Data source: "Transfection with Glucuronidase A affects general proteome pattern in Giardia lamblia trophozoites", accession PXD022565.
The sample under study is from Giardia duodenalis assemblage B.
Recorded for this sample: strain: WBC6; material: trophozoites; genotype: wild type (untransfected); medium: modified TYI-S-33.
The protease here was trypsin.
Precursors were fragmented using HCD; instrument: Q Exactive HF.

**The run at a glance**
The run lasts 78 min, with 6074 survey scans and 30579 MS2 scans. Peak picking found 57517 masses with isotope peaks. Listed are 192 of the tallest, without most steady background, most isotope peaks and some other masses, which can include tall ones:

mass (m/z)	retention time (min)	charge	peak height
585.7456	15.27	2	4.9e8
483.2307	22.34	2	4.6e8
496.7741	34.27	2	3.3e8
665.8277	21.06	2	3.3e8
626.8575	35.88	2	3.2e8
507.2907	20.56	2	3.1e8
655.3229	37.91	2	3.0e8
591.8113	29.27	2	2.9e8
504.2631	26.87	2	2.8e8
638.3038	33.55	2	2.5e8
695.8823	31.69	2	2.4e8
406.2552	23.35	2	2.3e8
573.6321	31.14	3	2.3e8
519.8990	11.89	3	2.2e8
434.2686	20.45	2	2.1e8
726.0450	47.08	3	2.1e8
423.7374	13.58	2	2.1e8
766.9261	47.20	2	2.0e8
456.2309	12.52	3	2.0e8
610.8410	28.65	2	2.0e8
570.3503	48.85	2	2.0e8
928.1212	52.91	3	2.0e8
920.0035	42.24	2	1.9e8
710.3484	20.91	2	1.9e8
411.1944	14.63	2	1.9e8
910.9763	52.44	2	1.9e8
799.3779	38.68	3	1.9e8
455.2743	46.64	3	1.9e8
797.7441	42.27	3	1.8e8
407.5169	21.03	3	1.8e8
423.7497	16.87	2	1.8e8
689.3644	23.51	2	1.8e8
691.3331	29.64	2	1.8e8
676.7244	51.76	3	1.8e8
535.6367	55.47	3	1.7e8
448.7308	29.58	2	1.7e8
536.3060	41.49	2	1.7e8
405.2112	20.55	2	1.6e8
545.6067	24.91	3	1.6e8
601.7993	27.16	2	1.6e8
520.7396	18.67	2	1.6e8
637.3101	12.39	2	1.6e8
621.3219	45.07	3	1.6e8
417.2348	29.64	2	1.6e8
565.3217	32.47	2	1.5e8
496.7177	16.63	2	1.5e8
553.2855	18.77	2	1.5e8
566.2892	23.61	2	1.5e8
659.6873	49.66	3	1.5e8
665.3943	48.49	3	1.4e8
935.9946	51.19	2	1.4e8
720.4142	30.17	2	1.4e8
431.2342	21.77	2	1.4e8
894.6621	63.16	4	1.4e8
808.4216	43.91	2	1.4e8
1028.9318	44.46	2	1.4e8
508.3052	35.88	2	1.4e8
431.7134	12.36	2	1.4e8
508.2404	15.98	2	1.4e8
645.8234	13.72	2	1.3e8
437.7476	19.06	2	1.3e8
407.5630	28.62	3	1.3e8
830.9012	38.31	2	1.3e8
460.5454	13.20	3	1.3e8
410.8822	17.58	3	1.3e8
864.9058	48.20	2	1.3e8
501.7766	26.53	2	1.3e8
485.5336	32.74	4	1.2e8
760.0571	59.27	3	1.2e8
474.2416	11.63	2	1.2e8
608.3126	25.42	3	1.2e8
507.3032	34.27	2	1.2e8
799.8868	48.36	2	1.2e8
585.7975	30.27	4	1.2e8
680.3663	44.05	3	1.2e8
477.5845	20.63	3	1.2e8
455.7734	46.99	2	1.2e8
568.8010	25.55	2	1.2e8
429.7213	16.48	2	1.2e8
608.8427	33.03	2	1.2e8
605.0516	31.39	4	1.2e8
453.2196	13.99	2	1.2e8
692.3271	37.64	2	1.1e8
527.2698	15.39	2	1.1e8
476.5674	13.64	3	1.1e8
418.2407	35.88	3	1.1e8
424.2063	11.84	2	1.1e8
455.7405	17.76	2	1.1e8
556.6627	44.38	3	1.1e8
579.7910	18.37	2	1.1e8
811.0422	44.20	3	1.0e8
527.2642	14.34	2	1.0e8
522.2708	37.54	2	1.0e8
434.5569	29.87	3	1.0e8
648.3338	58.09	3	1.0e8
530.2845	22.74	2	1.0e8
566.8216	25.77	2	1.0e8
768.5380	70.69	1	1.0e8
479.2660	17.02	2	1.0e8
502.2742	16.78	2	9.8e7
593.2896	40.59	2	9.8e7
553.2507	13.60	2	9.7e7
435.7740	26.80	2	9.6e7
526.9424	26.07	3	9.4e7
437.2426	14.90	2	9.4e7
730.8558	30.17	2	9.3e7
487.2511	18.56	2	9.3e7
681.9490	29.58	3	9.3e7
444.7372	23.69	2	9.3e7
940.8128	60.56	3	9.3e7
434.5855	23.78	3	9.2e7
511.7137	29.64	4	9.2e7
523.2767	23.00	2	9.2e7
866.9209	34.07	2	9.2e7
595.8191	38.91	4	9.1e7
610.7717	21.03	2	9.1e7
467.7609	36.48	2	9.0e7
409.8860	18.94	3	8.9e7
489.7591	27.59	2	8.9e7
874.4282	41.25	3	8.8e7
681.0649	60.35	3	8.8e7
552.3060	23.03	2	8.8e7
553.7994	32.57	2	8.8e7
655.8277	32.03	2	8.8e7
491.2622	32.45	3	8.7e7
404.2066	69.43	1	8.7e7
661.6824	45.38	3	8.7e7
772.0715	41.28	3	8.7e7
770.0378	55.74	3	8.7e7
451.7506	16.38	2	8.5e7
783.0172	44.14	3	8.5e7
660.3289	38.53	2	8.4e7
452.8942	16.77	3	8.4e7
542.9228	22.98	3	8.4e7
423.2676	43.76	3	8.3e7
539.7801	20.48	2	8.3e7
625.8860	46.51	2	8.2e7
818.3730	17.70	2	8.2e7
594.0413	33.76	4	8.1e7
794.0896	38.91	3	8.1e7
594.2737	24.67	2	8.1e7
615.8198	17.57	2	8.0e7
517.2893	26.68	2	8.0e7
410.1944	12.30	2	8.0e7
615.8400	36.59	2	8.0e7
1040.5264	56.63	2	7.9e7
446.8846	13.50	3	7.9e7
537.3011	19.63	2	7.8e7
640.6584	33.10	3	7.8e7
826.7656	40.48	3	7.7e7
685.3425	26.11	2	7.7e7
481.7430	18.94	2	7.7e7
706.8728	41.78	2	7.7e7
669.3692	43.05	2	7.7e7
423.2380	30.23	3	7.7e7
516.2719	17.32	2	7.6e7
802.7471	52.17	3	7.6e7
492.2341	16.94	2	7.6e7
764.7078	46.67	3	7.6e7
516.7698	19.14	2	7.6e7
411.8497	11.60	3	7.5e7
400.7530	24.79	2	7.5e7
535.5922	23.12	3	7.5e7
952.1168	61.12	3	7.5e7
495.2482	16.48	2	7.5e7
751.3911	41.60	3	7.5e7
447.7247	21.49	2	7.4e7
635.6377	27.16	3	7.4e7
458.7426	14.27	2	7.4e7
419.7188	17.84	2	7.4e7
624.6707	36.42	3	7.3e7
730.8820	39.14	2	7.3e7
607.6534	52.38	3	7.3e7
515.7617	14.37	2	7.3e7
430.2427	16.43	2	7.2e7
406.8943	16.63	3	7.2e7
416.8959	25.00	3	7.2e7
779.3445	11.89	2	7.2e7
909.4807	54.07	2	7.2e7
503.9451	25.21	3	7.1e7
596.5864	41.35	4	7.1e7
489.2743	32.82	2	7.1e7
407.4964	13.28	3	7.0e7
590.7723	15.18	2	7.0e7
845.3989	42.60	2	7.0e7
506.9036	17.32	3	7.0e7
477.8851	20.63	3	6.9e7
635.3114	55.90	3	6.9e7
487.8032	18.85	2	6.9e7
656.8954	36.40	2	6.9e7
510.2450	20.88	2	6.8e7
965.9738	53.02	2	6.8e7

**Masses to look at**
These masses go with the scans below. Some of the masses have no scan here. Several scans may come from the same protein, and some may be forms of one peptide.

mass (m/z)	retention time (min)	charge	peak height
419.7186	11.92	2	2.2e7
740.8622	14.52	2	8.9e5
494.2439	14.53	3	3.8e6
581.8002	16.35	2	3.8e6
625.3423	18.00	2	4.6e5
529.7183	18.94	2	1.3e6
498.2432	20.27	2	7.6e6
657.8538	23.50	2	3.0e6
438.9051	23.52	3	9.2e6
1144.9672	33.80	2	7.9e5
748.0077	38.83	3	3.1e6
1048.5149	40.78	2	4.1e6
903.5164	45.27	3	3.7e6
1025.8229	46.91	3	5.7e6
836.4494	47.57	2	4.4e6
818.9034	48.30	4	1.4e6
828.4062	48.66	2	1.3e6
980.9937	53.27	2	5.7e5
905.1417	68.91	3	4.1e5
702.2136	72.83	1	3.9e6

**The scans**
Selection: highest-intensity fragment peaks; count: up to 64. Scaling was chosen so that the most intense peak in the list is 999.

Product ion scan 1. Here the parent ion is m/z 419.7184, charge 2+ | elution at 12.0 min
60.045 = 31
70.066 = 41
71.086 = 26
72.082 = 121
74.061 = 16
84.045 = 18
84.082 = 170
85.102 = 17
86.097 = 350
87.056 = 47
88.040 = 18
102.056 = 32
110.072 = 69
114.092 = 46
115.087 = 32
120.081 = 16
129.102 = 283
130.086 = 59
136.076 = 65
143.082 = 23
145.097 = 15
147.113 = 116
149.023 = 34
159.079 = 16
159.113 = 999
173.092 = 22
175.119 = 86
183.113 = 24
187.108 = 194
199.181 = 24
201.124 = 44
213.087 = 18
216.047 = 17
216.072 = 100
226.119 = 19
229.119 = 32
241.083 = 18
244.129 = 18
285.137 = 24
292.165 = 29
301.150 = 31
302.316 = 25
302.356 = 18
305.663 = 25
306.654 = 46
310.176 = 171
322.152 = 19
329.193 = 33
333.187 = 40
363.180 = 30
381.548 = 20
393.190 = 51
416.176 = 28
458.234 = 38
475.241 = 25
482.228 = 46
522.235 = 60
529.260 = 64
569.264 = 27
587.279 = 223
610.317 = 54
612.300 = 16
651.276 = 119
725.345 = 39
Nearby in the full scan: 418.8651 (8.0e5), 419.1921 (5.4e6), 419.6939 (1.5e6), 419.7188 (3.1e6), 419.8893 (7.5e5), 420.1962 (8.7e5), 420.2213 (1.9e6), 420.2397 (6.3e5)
Assigned peaks:
147.113,y1+ +K
310.176,y2+ +Y
482.228,y4+ +GD
610.317,y5+ +K
305.663,y5++
725.345,y6+ +D
363.180,y6++
229.119,b2+ +LD
529.260,b5+ +KGD
129.102,y1-H2O+
130.086,y1-NH3+
292.165,y2-H2O+
201.124,a2+
301.150,internal DKG
416.176,internal DKGD
84.082,K-NH3 immonium
86.097,L/I immonium
88.040,D immonium
136.076,Y immonium
Suggested sequence: LDKGDYK [secure]

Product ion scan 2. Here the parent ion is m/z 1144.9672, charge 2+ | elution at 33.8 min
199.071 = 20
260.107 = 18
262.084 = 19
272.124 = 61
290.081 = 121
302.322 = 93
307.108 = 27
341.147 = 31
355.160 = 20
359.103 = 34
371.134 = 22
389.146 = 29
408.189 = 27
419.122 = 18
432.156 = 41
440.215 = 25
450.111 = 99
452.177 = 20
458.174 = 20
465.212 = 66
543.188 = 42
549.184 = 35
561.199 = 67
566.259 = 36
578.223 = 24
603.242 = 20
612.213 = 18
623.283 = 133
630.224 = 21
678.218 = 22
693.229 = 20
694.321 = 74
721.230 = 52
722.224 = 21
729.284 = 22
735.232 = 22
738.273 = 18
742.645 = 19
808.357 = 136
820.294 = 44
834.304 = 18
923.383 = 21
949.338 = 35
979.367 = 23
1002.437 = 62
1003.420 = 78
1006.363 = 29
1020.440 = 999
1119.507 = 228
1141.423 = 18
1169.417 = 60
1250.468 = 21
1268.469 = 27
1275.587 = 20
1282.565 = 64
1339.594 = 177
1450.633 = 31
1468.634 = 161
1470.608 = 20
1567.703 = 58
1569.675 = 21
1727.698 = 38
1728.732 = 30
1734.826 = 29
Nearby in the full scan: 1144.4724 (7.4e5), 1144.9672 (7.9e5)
Assigned peaks:
408.189,y3+ +C[Carbamidomethyl]TK
465.212,y4+ +G
566.259,y5+ +T
623.283,y6+ +G
694.321,y7+ +A
808.357,y8+ +N
923.383,y9+ +D
1020.440,y10+ +P
1119.507,y11+ +V
1282.565,y12+ +Y
1339.594,y13+ +G
1468.634,y14+ +E
1567.703,y15+ +V
272.124,b3+ +DGV
432.156,b4+ +C[Carbamidomethyl]
561.199,b5+ +E
721.230,b6+ +C[Carbamidomethyl]
820.294,b7+ +V
949.338,b8+ +E
1006.363,b9+ +G
1169.417,b10+ +Y
1268.469,b11+ +V
1002.437,y10-H2O+
1003.420,y10-NH3+
1450.633,y14-H2O+
543.188,b5-H2O+
1250.468,b11-H2O+
693.229,a6+
1141.423,a10+
260.107,internal VC[Carbamidomethyl]
262.084,internal C[Carbamidomethyl]T
290.081,internal C[Carbamidomethyl]E
389.146,internal VC[Carbamidomethyl]E
450.111,internal C[Carbamidomethyl]EC[Carbamidomethyl]
Suggested sequence: DGVC[Carbamidomethyl]EC[Carbamidomethyl]VEGYVPDNAGTGC[Carbamidomethyl]TK with an M+1 precursor [secure]

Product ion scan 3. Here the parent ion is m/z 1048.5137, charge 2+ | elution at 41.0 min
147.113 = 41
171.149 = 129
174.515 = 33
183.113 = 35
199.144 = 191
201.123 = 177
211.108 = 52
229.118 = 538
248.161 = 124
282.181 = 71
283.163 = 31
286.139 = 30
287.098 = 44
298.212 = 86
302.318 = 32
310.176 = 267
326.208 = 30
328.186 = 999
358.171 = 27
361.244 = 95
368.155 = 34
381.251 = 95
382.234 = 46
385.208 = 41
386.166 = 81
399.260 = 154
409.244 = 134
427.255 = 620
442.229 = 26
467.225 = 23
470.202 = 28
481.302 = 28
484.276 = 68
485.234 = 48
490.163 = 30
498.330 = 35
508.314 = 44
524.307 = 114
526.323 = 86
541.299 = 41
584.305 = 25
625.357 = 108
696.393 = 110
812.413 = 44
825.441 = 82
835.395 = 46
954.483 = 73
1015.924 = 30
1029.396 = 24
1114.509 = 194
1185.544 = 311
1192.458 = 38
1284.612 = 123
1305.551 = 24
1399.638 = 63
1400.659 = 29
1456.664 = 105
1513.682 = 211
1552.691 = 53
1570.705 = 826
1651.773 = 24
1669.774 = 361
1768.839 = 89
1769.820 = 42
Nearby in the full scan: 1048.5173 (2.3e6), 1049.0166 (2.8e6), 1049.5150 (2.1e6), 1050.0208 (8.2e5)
Assigned peaks:
147.113,y1+ +K
248.161,y2+ +T
361.244,y3+ +L
524.307,y4+ +Y
625.357,y5+ +T
696.393,y6+ +A
825.441,y7+ +E
954.483,y8+ +E
1114.509,y9+ +C[Carbamidomethyl]
1185.544,y10+ +A
1284.612,y11+ +V
1399.638,y12+ +D
1456.664,y13+ +G
1513.682,y14+ +G
1570.705,y15+ +G
1669.774,y16+ +V
835.395,y16++
1768.839,y17+ +V
229.118,b2+ +EV
328.186,b3+ +V
427.255,b4+ +V
526.323,b5+ +V
812.413,b9+
1552.691,y15-H2O+
1651.773,y16-H2O+
211.108,b2-H2O+
310.176,b3-H2O+
409.244,b4-H2O+
508.314,b5-H2O+
201.123,a2+
399.260,a4+
498.330,a5+
171.149,internal VV-CO
199.144,internal VV
286.139,internal DVA
287.098,internal GGGD
298.212,internal VVV
490.163,internal AC[Carbamidomethyl]EE
Suggested sequence: EVVVVGGGDVAC[Carbamidomethyl]EEATYLTK [secure]

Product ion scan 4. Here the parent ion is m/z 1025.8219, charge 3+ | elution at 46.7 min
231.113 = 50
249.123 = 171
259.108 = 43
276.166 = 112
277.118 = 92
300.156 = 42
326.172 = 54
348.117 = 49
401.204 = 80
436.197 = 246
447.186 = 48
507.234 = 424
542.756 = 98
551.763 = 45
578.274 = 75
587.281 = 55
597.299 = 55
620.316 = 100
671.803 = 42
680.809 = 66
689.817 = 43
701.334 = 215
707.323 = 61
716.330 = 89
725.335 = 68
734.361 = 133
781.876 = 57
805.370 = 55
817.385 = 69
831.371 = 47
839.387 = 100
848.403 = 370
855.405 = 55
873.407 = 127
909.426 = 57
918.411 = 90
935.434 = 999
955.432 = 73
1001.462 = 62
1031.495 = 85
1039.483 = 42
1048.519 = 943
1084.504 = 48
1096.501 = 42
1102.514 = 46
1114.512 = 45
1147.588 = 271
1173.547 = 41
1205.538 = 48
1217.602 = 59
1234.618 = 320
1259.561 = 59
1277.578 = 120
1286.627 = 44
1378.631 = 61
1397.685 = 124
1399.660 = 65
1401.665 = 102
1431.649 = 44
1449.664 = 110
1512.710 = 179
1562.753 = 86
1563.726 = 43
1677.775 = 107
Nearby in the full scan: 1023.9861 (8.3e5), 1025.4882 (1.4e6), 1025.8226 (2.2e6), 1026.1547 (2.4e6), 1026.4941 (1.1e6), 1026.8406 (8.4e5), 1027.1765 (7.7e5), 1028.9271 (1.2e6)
Assigned peaks: -
Suggested sequence: unidentified

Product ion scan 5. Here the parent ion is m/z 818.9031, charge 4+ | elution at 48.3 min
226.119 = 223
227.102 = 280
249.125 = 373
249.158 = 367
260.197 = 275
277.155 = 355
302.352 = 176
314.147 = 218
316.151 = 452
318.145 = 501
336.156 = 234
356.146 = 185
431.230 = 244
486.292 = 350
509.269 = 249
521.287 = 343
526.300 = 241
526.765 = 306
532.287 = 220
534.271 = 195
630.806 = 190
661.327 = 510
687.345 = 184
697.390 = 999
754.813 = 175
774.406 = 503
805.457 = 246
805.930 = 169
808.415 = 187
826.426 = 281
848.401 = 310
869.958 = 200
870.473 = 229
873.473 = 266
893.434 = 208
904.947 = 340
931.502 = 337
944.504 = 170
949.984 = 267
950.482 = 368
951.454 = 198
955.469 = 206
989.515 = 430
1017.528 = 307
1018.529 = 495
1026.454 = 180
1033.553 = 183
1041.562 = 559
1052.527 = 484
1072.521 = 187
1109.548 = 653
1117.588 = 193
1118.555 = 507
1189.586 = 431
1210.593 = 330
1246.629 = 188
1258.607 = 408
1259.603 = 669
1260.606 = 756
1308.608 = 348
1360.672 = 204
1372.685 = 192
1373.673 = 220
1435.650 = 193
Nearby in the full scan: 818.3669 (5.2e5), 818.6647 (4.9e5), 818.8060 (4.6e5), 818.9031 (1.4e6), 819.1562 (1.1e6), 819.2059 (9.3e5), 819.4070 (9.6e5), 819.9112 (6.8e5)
Assigned peaks:
260.197,y2+ +LK
486.292,y4+ +PE
697.390,y6+ +PN
826.426,y7+ +E
955.469,y8+ +E
1052.527,y9+ +P
526.765,y9++
1109.548,y10+ +G
1210.593,y11+ +T
1373.673,y12+ +Y
687.345,y12++
526.300,b9++
805.930,b13++
869.958,b14++ +Q
949.984,b15++ +C[Carbamidomethyl]
808.415,y7-H2O+
1033.553,b9-H2O+
356.146,internal PEE
950.482,b15++ M+1
Suggested sequence: ITLDEITKHPWYIQC[Carbamidomethyl]YTGPEEPNPELK with an M+1 precursor [probable]

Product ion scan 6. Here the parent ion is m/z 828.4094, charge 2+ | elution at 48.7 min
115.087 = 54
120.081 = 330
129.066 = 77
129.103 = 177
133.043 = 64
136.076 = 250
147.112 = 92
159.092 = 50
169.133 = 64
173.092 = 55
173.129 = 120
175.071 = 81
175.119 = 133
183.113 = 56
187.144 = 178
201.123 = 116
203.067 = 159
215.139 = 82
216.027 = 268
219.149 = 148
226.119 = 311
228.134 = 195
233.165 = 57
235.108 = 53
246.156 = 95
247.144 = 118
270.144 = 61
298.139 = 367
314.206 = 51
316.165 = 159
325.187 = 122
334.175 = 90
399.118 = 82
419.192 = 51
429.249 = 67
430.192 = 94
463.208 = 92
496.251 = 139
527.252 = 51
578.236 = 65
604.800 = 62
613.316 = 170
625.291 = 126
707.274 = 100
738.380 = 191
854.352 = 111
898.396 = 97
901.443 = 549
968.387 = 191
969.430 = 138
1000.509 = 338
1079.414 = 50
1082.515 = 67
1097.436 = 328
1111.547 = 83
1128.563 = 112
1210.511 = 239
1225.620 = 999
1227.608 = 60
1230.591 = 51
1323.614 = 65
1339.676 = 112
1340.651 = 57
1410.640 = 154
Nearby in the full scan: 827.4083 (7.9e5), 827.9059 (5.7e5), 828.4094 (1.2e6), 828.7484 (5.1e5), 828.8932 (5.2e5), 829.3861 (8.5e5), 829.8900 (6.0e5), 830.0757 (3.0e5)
Assigned peaks:
175.119,y1+ +R
496.251,y4+ +SFS
625.291,y5+ +E
738.380,y6+ +L
901.443,y7+ +Y
1000.509,y8+ +V
1128.563,y9+ +Q
1225.620,y10+ +P
613.316,y10++
1339.676,y11+ +N
203.067,b2+ +DS
430.192,b4+ +LN
527.252,b5+ +P
1111.547,y9-NH3+
604.800,y10-NH3++
298.139,b3-H2O+
175.071,a2+
173.129,internal SL-CO
183.113,internal SL-H2O
201.123,internal SL
226.119,internal PQ
228.134,internal LN
235.108,internal SF
325.187,internal LNP
120.081,F immonium
136.076,Y immonium
Suggested sequence: DSLNPQVYLESFSR with an M+1 precursor [secure]

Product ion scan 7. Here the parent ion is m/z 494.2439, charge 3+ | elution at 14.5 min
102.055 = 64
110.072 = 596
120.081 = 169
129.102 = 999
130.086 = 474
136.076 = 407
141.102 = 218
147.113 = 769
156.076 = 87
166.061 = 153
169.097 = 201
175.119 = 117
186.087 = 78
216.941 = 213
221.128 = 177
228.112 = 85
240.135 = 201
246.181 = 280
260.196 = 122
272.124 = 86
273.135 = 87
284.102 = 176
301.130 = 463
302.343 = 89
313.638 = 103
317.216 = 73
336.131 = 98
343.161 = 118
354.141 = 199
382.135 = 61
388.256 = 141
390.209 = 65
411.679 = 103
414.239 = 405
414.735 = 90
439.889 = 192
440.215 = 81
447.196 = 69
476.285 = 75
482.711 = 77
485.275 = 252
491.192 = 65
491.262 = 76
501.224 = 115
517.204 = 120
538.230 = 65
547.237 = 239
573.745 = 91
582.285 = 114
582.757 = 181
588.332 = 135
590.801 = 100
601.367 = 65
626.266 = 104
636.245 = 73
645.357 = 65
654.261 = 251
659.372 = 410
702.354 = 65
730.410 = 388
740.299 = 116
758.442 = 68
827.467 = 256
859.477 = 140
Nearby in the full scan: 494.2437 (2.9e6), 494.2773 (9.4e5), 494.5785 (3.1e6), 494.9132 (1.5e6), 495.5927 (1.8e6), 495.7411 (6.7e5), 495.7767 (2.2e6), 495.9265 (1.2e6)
Assigned peaks:
147.113,y1+ +K
246.181,y2+ +V
317.216,y3+ +A
388.256,y4+ +A
588.332,y6+ +AE
659.372,y7+ +A
730.410,y8+ +A
827.467,y9+ +P
414.239,y9++
590.801,y12++ +TDH
439.889,y13+++ +H
301.130,b2+ +YH
517.204,b4+ +TD
654.261,b5+ +H
411.679,b7++ +PA
447.196,b8++ +A
547.237,b10++ +AE
582.757,b11++ +A
129.102,y1-H2O+
130.086,y1-NH3+
582.285,y12-NH3++
636.245,b5-H2O+
538.230,b10-H2O++
573.745,b11-H2O++
273.135,a2+
626.266,a5+
141.102,internal PA-CO
169.097,internal PA
240.135,internal PAA
272.124,internal AAE
336.131,internal HTD-H2O
343.161,internal AAAE
354.141,internal HTD
440.215,internal PAAAE
102.055,E immonium
110.072,H immonium
136.076,Y immonium
Suggested sequence: YHTDHPAAAEAAVK [secure]

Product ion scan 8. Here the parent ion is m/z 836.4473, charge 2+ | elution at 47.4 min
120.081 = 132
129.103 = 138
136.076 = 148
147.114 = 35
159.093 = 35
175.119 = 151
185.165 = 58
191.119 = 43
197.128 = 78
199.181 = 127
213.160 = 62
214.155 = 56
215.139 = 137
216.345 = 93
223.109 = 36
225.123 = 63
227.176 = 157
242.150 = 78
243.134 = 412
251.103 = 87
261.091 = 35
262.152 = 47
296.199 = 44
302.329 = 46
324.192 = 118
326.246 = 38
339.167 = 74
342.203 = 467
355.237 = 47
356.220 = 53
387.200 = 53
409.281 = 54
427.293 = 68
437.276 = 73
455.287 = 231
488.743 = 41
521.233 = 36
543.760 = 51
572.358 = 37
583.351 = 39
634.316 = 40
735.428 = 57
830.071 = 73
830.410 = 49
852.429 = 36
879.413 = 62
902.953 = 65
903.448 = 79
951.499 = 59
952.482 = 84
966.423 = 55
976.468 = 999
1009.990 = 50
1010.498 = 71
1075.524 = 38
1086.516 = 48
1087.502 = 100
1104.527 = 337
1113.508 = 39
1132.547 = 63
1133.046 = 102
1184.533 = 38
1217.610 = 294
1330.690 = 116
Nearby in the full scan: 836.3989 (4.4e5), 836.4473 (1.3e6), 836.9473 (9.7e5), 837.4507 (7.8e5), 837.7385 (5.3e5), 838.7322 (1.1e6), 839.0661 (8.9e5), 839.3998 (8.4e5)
Assigned peaks:
175.119,y1+ +R
521.233,y3+ +C[Carbamidomethyl]W
634.316,y4+ +I
879.413,y7+ +GTS
976.468,y8+ +P
488.743,y8++
1104.527,y9+ +Q
1217.610,y10+ +I
1330.690,y11+ +I
243.134,b2+ +EL
342.203,b3+ +V
455.287,b4+ +I
1086.516,y9-H2O+
1087.502,y9-NH3+
543.760,y9-H2O++
225.123,b2-H2O+
324.192,b3-H2O+
437.276,b4-H2O+
215.139,a2+
427.293,a4+
185.165,internal LV-CO
199.181,internal II-CO
213.160,internal LV
214.155,internal IQ-CO
227.176,internal II
242.150,internal IQ
326.246,internal LVI
355.237,internal IIQ
159.093,W immonium
Suggested sequence: ELVIIQPGTSIC[Carbamidomethyl]WR [secure]

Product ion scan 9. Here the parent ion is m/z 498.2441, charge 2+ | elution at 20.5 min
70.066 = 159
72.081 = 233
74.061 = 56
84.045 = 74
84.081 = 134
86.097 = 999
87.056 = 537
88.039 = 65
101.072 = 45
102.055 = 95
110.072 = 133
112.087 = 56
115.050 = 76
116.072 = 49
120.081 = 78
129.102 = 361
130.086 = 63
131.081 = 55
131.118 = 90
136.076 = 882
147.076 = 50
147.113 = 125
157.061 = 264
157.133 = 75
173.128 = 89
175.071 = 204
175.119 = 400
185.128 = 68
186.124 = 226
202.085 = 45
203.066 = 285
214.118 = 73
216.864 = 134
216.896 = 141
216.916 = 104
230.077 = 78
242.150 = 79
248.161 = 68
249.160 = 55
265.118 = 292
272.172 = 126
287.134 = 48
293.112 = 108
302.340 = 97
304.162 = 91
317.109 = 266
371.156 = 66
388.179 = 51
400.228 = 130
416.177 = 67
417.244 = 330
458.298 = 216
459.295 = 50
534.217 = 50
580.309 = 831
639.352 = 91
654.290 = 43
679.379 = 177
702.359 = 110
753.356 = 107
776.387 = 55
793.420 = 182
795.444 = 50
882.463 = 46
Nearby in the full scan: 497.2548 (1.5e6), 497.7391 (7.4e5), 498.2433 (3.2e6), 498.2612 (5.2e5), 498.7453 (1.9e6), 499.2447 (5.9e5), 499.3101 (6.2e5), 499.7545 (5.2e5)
Assigned peaks:
175.119,y1+ +R
304.162,y2+ +E
417.244,y3+ +L
580.309,y4+ +Y
679.379,y5+ +V
793.420,y6+ +N
203.066,b2+ +SD
317.109,b3+ +N
416.177,b4+ +V
287.134,y2-NH3+
776.387,y6-NH3+
175.071,a2+
186.124,internal NV-CO
214.118,internal NV
230.077,internal DN
72.081,V immonium
84.045,E-H2O immonium
86.097,L/I immonium
87.056,N immonium
88.039,D immonium
102.055,E immonium
112.087,R-NH3 immonium
136.076,Y immonium
Suggested sequence: SDNVYLER [secure]

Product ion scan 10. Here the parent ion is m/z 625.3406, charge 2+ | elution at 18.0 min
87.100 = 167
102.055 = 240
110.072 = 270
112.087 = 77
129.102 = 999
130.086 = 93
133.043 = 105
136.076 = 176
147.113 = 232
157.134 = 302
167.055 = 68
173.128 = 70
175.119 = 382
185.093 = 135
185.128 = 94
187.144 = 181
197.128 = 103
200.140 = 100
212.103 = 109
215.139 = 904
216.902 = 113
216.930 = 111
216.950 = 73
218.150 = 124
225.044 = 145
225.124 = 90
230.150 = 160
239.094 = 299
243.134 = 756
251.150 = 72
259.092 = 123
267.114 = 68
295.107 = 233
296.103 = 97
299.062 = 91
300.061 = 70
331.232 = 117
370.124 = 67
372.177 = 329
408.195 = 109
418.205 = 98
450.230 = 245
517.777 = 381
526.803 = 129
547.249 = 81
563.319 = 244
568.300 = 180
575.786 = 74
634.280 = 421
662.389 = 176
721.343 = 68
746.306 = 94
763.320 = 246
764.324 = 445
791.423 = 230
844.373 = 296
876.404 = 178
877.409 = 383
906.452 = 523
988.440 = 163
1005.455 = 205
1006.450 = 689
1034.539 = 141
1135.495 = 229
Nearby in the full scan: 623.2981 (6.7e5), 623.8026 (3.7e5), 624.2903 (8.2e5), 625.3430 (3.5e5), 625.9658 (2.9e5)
Assigned peaks:
175.119,y1+ +R
450.230,y4+ +STS
563.319,y5+ +I
662.389,y6+ +V
791.423,y7+ +E
906.452,y8+ +D
1034.539,y9+ +K
517.777,y9++
568.300,y10++ +T
215.139,b2+ +LT
197.128,b2-H2O+
187.144,a2+
102.055,E immonium
112.087,R-NH3 immonium
Suggested sequence: LTKDEVISTSR with an M+1 precursor [probable]

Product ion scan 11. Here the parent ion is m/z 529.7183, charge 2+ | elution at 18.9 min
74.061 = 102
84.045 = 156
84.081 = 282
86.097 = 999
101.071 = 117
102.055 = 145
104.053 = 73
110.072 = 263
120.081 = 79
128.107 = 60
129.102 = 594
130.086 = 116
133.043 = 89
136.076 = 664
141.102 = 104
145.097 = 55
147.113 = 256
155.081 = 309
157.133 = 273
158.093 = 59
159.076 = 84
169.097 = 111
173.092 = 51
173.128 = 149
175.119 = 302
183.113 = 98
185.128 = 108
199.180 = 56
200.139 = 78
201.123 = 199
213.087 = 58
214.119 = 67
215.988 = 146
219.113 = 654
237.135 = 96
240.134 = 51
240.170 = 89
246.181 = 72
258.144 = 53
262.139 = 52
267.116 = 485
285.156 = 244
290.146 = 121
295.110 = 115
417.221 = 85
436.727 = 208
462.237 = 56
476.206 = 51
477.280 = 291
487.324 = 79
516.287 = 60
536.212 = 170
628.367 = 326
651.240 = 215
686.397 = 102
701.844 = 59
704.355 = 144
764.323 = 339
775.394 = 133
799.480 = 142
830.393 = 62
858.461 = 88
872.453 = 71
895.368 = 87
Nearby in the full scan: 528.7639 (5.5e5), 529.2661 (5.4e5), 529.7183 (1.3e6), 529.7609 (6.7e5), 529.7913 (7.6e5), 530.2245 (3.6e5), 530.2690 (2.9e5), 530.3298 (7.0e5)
Assigned peaks:
147.113,y1+ +K
262.139,y2+ +D
536.212,y4+ +C[Carbamidomethyl]N
651.240,y5+ +D
764.323,y6+ +I
895.368,y7+ +M
295.110,b2+ +YM
129.102,y1-H2O+
130.086,y1-NH3+
267.116,a2+
84.081,K-NH3 immonium
86.097,L/I immonium
104.053,M immonium
133.043,C(cam) immonium
136.076,Y immonium
Suggested sequence: YMIDC[Carbamidomethyl]NDK [secure]

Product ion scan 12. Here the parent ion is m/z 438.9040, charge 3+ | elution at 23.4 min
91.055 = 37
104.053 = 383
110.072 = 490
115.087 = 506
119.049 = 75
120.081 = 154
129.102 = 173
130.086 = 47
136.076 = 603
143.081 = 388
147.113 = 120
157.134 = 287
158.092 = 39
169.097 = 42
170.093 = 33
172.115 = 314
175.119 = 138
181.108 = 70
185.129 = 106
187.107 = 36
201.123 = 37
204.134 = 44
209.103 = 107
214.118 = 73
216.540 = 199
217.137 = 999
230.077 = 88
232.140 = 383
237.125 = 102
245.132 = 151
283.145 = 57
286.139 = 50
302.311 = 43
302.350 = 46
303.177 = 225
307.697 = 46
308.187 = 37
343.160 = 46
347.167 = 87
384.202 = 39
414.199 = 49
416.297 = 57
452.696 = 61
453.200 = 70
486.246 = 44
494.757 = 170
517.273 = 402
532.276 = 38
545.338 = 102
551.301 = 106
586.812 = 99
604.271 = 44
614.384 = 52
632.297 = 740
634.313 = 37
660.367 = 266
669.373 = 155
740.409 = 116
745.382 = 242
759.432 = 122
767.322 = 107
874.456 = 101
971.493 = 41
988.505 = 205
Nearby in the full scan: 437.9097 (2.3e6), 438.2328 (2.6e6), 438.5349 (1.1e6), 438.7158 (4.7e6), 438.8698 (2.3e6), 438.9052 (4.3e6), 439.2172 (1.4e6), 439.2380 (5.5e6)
Assigned peaks:
147.113,y1+ +K
416.297,y3+ +IR
545.338,y4+ +E
660.367,y5+ +D
759.432,y6+ +V
874.456,y7+ +D
988.505,y8+ +N
494.757,y8++
551.301,y9++ +L
586.812,y10++ +A
143.081,b2+ +AA
214.118,b3+ +A
129.102,y1-H2O+
130.086,y1-NH3+
486.246,y8-NH3++
115.087,a2+
343.160,internal LND
414.199,internal ALND
Suggested sequence: AAALNDVDEIRK [secure]
Further peaks fit a co-eluting peptide: MLDGIDGR (2+), giving y1+ 175.119, y2+ 232.140, b2+ 245.132, y3+ 347.167, y5+ 517.273, y6+ 632.297, y7+ 745.382

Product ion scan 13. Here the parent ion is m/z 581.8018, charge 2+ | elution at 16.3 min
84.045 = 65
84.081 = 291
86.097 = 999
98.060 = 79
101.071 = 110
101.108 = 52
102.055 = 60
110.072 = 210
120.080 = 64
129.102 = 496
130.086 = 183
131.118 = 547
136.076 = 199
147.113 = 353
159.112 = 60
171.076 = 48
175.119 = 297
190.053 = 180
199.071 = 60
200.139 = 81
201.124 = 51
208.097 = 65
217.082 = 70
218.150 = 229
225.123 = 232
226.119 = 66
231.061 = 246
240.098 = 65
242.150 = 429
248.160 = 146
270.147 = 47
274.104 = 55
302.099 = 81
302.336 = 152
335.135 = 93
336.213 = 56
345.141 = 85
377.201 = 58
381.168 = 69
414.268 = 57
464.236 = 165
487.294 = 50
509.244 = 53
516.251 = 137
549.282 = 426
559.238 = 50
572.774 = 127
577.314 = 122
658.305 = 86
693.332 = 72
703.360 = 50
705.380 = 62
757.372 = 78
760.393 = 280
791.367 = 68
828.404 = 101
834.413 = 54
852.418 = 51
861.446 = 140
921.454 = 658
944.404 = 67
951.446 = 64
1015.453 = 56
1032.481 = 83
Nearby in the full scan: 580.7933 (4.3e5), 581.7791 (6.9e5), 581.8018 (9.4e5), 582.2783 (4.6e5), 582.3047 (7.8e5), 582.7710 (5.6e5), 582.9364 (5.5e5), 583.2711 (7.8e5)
Assigned peaks:
147.113,y1+ +K
248.160,y2+ +T
377.201,y3+ +E
464.236,y4+ +S
577.314,y5+ +L
705.380,y6+ +Q
834.413,y7+ +E
921.454,y8+ +S
242.150,b2+ +LQ
129.102,y1-H2O+
130.086,y1-NH3+
1032.481,y9-NH3+
516.251,y9-H2O++
225.123,b2-NH3+
345.141,internal QSE
84.045,E-H2O immonium
84.081,K-NH3 immonium
86.097,L/I immonium
101.071,Q immonium
101.108,K immonium
102.055,E immonium
Suggested sequence: LQSEQLSETK [secure]

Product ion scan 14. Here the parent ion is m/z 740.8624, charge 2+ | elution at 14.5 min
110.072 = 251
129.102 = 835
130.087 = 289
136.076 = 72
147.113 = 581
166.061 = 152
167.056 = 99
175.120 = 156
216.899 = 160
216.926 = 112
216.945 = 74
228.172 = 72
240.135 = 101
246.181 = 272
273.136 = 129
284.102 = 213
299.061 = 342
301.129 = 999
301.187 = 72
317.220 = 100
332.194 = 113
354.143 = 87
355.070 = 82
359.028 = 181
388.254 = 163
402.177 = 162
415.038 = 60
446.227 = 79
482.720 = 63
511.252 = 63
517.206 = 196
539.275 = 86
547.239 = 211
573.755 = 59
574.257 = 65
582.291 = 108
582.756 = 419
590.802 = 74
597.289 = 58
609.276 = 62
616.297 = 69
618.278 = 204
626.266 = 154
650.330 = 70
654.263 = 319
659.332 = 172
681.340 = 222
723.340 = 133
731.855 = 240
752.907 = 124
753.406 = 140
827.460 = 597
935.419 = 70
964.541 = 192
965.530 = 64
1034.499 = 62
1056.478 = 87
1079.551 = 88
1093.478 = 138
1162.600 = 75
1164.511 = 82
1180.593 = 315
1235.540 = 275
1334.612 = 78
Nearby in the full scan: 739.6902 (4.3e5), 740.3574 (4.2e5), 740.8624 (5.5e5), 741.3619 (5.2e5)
The same neutral mass as scan 7, in a different charge state and at about the same time. Shared peaks include scan 7's b10++, b11++, y1+, y2+, y3+, y4+, y9+ and y12++.
Assigned peaks:
147.113,y1+ +K
246.181,y2+ +V
317.220,y3+ +A
388.254,y4+ +A
827.460,y9+
1079.551,y11+ +DH
1180.593,y12+ +T
590.802,y12++
659.332,y13++ +H
301.129,b2+ +YH
402.177,b3+ +T
517.206,b4+ +D
654.263,b5+ +H
482.720,b9++
1093.478,b10+ +E
547.239,b10++
1164.511,b11+ +A
582.756,b11++
1235.540,b12+ +A
618.278,b12++
1334.612,b13+ +V
129.102,y1-H2O+
130.087,y1-NH3+
228.172,y2-H2O+
1162.600,y12-H2O+
582.291,y12-NH3++
650.330,y13-H2O++
573.755,b11-H2O++
609.276,b12-H2O++
273.136,a2+
626.266,a5+
731.855,precursor-H2O++
240.135,internal PAA
354.143,internal HTD
511.252,internal PAAAEA
110.072,H immonium
136.076,Y immonium
574.257,b11-H2O++ M+1
Suggested sequence: YHTDHPAAAEAAVK [secure]

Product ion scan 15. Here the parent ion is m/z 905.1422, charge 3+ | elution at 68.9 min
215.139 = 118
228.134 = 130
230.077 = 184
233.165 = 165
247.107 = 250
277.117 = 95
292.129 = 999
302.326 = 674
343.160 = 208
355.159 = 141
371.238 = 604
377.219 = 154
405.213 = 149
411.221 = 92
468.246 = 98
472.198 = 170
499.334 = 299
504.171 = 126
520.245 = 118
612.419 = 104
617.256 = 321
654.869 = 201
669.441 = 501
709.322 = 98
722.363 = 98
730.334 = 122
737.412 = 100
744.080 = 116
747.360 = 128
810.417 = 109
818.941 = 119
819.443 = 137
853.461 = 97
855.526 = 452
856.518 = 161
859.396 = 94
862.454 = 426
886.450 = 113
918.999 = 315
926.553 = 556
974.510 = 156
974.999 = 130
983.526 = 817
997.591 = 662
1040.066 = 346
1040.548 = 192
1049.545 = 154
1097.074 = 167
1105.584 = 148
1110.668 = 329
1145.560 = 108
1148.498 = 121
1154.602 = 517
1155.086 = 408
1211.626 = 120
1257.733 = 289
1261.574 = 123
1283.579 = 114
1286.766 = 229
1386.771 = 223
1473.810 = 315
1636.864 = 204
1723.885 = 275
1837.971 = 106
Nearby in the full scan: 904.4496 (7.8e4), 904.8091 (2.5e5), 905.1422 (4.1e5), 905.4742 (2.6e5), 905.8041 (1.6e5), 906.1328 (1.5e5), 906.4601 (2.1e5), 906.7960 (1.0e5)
Assigned peaks:
371.238,y3+ +PVR
499.334,y4+ +K
612.419,y5+ +L
669.441,y6+ +G
855.526,y7+ +W
926.553,y8+ +A
997.591,y9+ +A
1110.668,y10+ +L
1257.733,y11+ +F
1386.771,y12+ +E
1473.810,y13+ +S
737.412,y13++
1636.864,y14+ +Y
818.941,y14++
1723.885,y15+ +S
862.454,y15++
918.999,y16++ +L
983.526,y17++ +E
1040.066,y18++ +I
1097.074,y19++ +N
1154.602,y20++ +D
292.129,b3+ +SGF
405.213,b4+ +I
520.245,b5+ +D
747.360,b7+ +NI
810.417,y14-NH3++
853.461,y15-H2O++
974.510,y17-H2O++
974.999,y17-NH3++
617.256,b6-NH3+
730.334,b7-NH3+
859.396,b8-NH3+
1211.626,b22-NH3++
377.219,a4+
228.134,internal NI
230.077,internal DN
277.117,internal EF
343.160,internal IDN
472.198,internal DNIE
819.443,y14++ M+1
Suggested sequence: SGFIDNIELSYSEFLAAWGLKPVR with an M+1 precursor [secure]

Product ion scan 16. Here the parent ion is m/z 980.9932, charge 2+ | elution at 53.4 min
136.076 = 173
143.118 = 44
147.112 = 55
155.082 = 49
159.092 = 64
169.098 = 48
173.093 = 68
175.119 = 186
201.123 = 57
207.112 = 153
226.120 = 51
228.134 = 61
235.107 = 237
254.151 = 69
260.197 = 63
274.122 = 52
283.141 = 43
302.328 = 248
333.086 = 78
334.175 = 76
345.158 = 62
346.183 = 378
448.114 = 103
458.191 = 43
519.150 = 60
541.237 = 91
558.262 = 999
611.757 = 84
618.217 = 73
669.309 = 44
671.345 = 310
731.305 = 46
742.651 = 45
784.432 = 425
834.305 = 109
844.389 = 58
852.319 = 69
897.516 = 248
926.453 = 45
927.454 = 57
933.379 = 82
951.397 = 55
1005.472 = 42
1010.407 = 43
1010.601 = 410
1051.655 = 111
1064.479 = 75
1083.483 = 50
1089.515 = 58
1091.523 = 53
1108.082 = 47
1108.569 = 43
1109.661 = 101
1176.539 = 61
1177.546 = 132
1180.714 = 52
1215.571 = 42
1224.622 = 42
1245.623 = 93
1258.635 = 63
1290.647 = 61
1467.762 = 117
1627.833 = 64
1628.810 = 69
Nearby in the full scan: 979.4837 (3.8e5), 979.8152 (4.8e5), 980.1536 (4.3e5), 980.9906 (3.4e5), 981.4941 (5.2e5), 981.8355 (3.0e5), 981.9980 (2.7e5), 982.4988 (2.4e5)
Assigned peaks:
175.119,y1+ +R
346.183,y3+ +GN
558.262,y5+ +PD
671.345,y6+ +I
784.432,y7+ +L
897.516,y8+ +I
1010.601,y9+ +L
1109.661,y10+ +V
1180.714,y11+ +A
1467.762,y14+ +GDD
1627.833,y15+ +C[Carbamidomethyl]
235.107,b2+ +SF
334.175,b3+ +V
852.319,b8+
951.397,b9+ +V
1064.479,b10+ +L
1177.546,b11+ +I
1290.647,b12+ +L
541.237,y5-NH3+
834.305,b8-H2O+
933.379,b9-H2O+
207.112,a2+
333.086,internal C[Carbamidomethyl]GD
448.114,internal C[Carbamidomethyl]GDD
Suggested sequence: SFVC[Carbamidomethyl]GDDAVLILIPDGNR [secure]

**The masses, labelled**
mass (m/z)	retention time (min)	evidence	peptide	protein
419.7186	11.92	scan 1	LDKGDYK	-
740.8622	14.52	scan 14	YHTDHPAAAEAAVK	-
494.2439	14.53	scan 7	YHTDHPAAAEAAVK	-
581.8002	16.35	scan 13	LQSEQLSETK	-
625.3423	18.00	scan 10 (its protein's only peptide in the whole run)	LTKDEVISTSR with an M+1 precursor	Putative Dpy-30 motif protein (A0A132NN28) (rests on one peptide)
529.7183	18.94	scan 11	YMIDC[Carbamidomethyl]NDK	-
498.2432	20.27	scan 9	SDNVYLER	-
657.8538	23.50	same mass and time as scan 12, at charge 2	AAALNDVDEIRK	-
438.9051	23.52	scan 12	AAALNDVDEIRK	-
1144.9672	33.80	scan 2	DGVC[Carbamidomethyl]EC[Carbamidomethyl]VEGYVPDNAGTGC[Carbamidomethyl]TK with an M+1 precursor	-
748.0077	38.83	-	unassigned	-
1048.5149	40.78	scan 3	EVVVVGGGDVAC[Carbamidomethyl]EEATYLTK	-
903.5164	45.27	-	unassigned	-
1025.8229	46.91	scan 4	unassigned	-
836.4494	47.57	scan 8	ELVIIQPGTSIC[Carbamidomethyl]WR	-
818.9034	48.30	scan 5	ITLDEITKHPWYIQC[Carbamidomethyl]YTGPEEPNPELK with an M+1 precursor	-
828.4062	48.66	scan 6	DSLNPQVYLESFSR with an M+1 precursor	Hom-end-associated Hint domain-containing protein (A0A132NRR5)
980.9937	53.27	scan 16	SFVC[Carbamidomethyl]GDDAVLILIPDGNR	Hom-end-associated Hint domain-containing protein (A0A132NRR5)
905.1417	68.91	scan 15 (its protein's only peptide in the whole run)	SGFIDNIELSYSEFLAAWGLKPVR with an M+1 precursor	Putative Dpy-30 motif protein (A0A132NN28) (rests on one peptide)
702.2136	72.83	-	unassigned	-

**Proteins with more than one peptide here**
- Scans 6 and 16: 2 peptides of Hom-end-associated Hint domain-containing protein (QR46_3284, A0A132NRR5). These scans cover residues 66-83 and 288-301 of its 440 residues.
- Scans 10 and 15: 2 peptides of Putative Dpy-30 motif protein (QR46_4590, A0A132NN28). These scans cover residues 541-564 and 616-626 of its 1259 residues.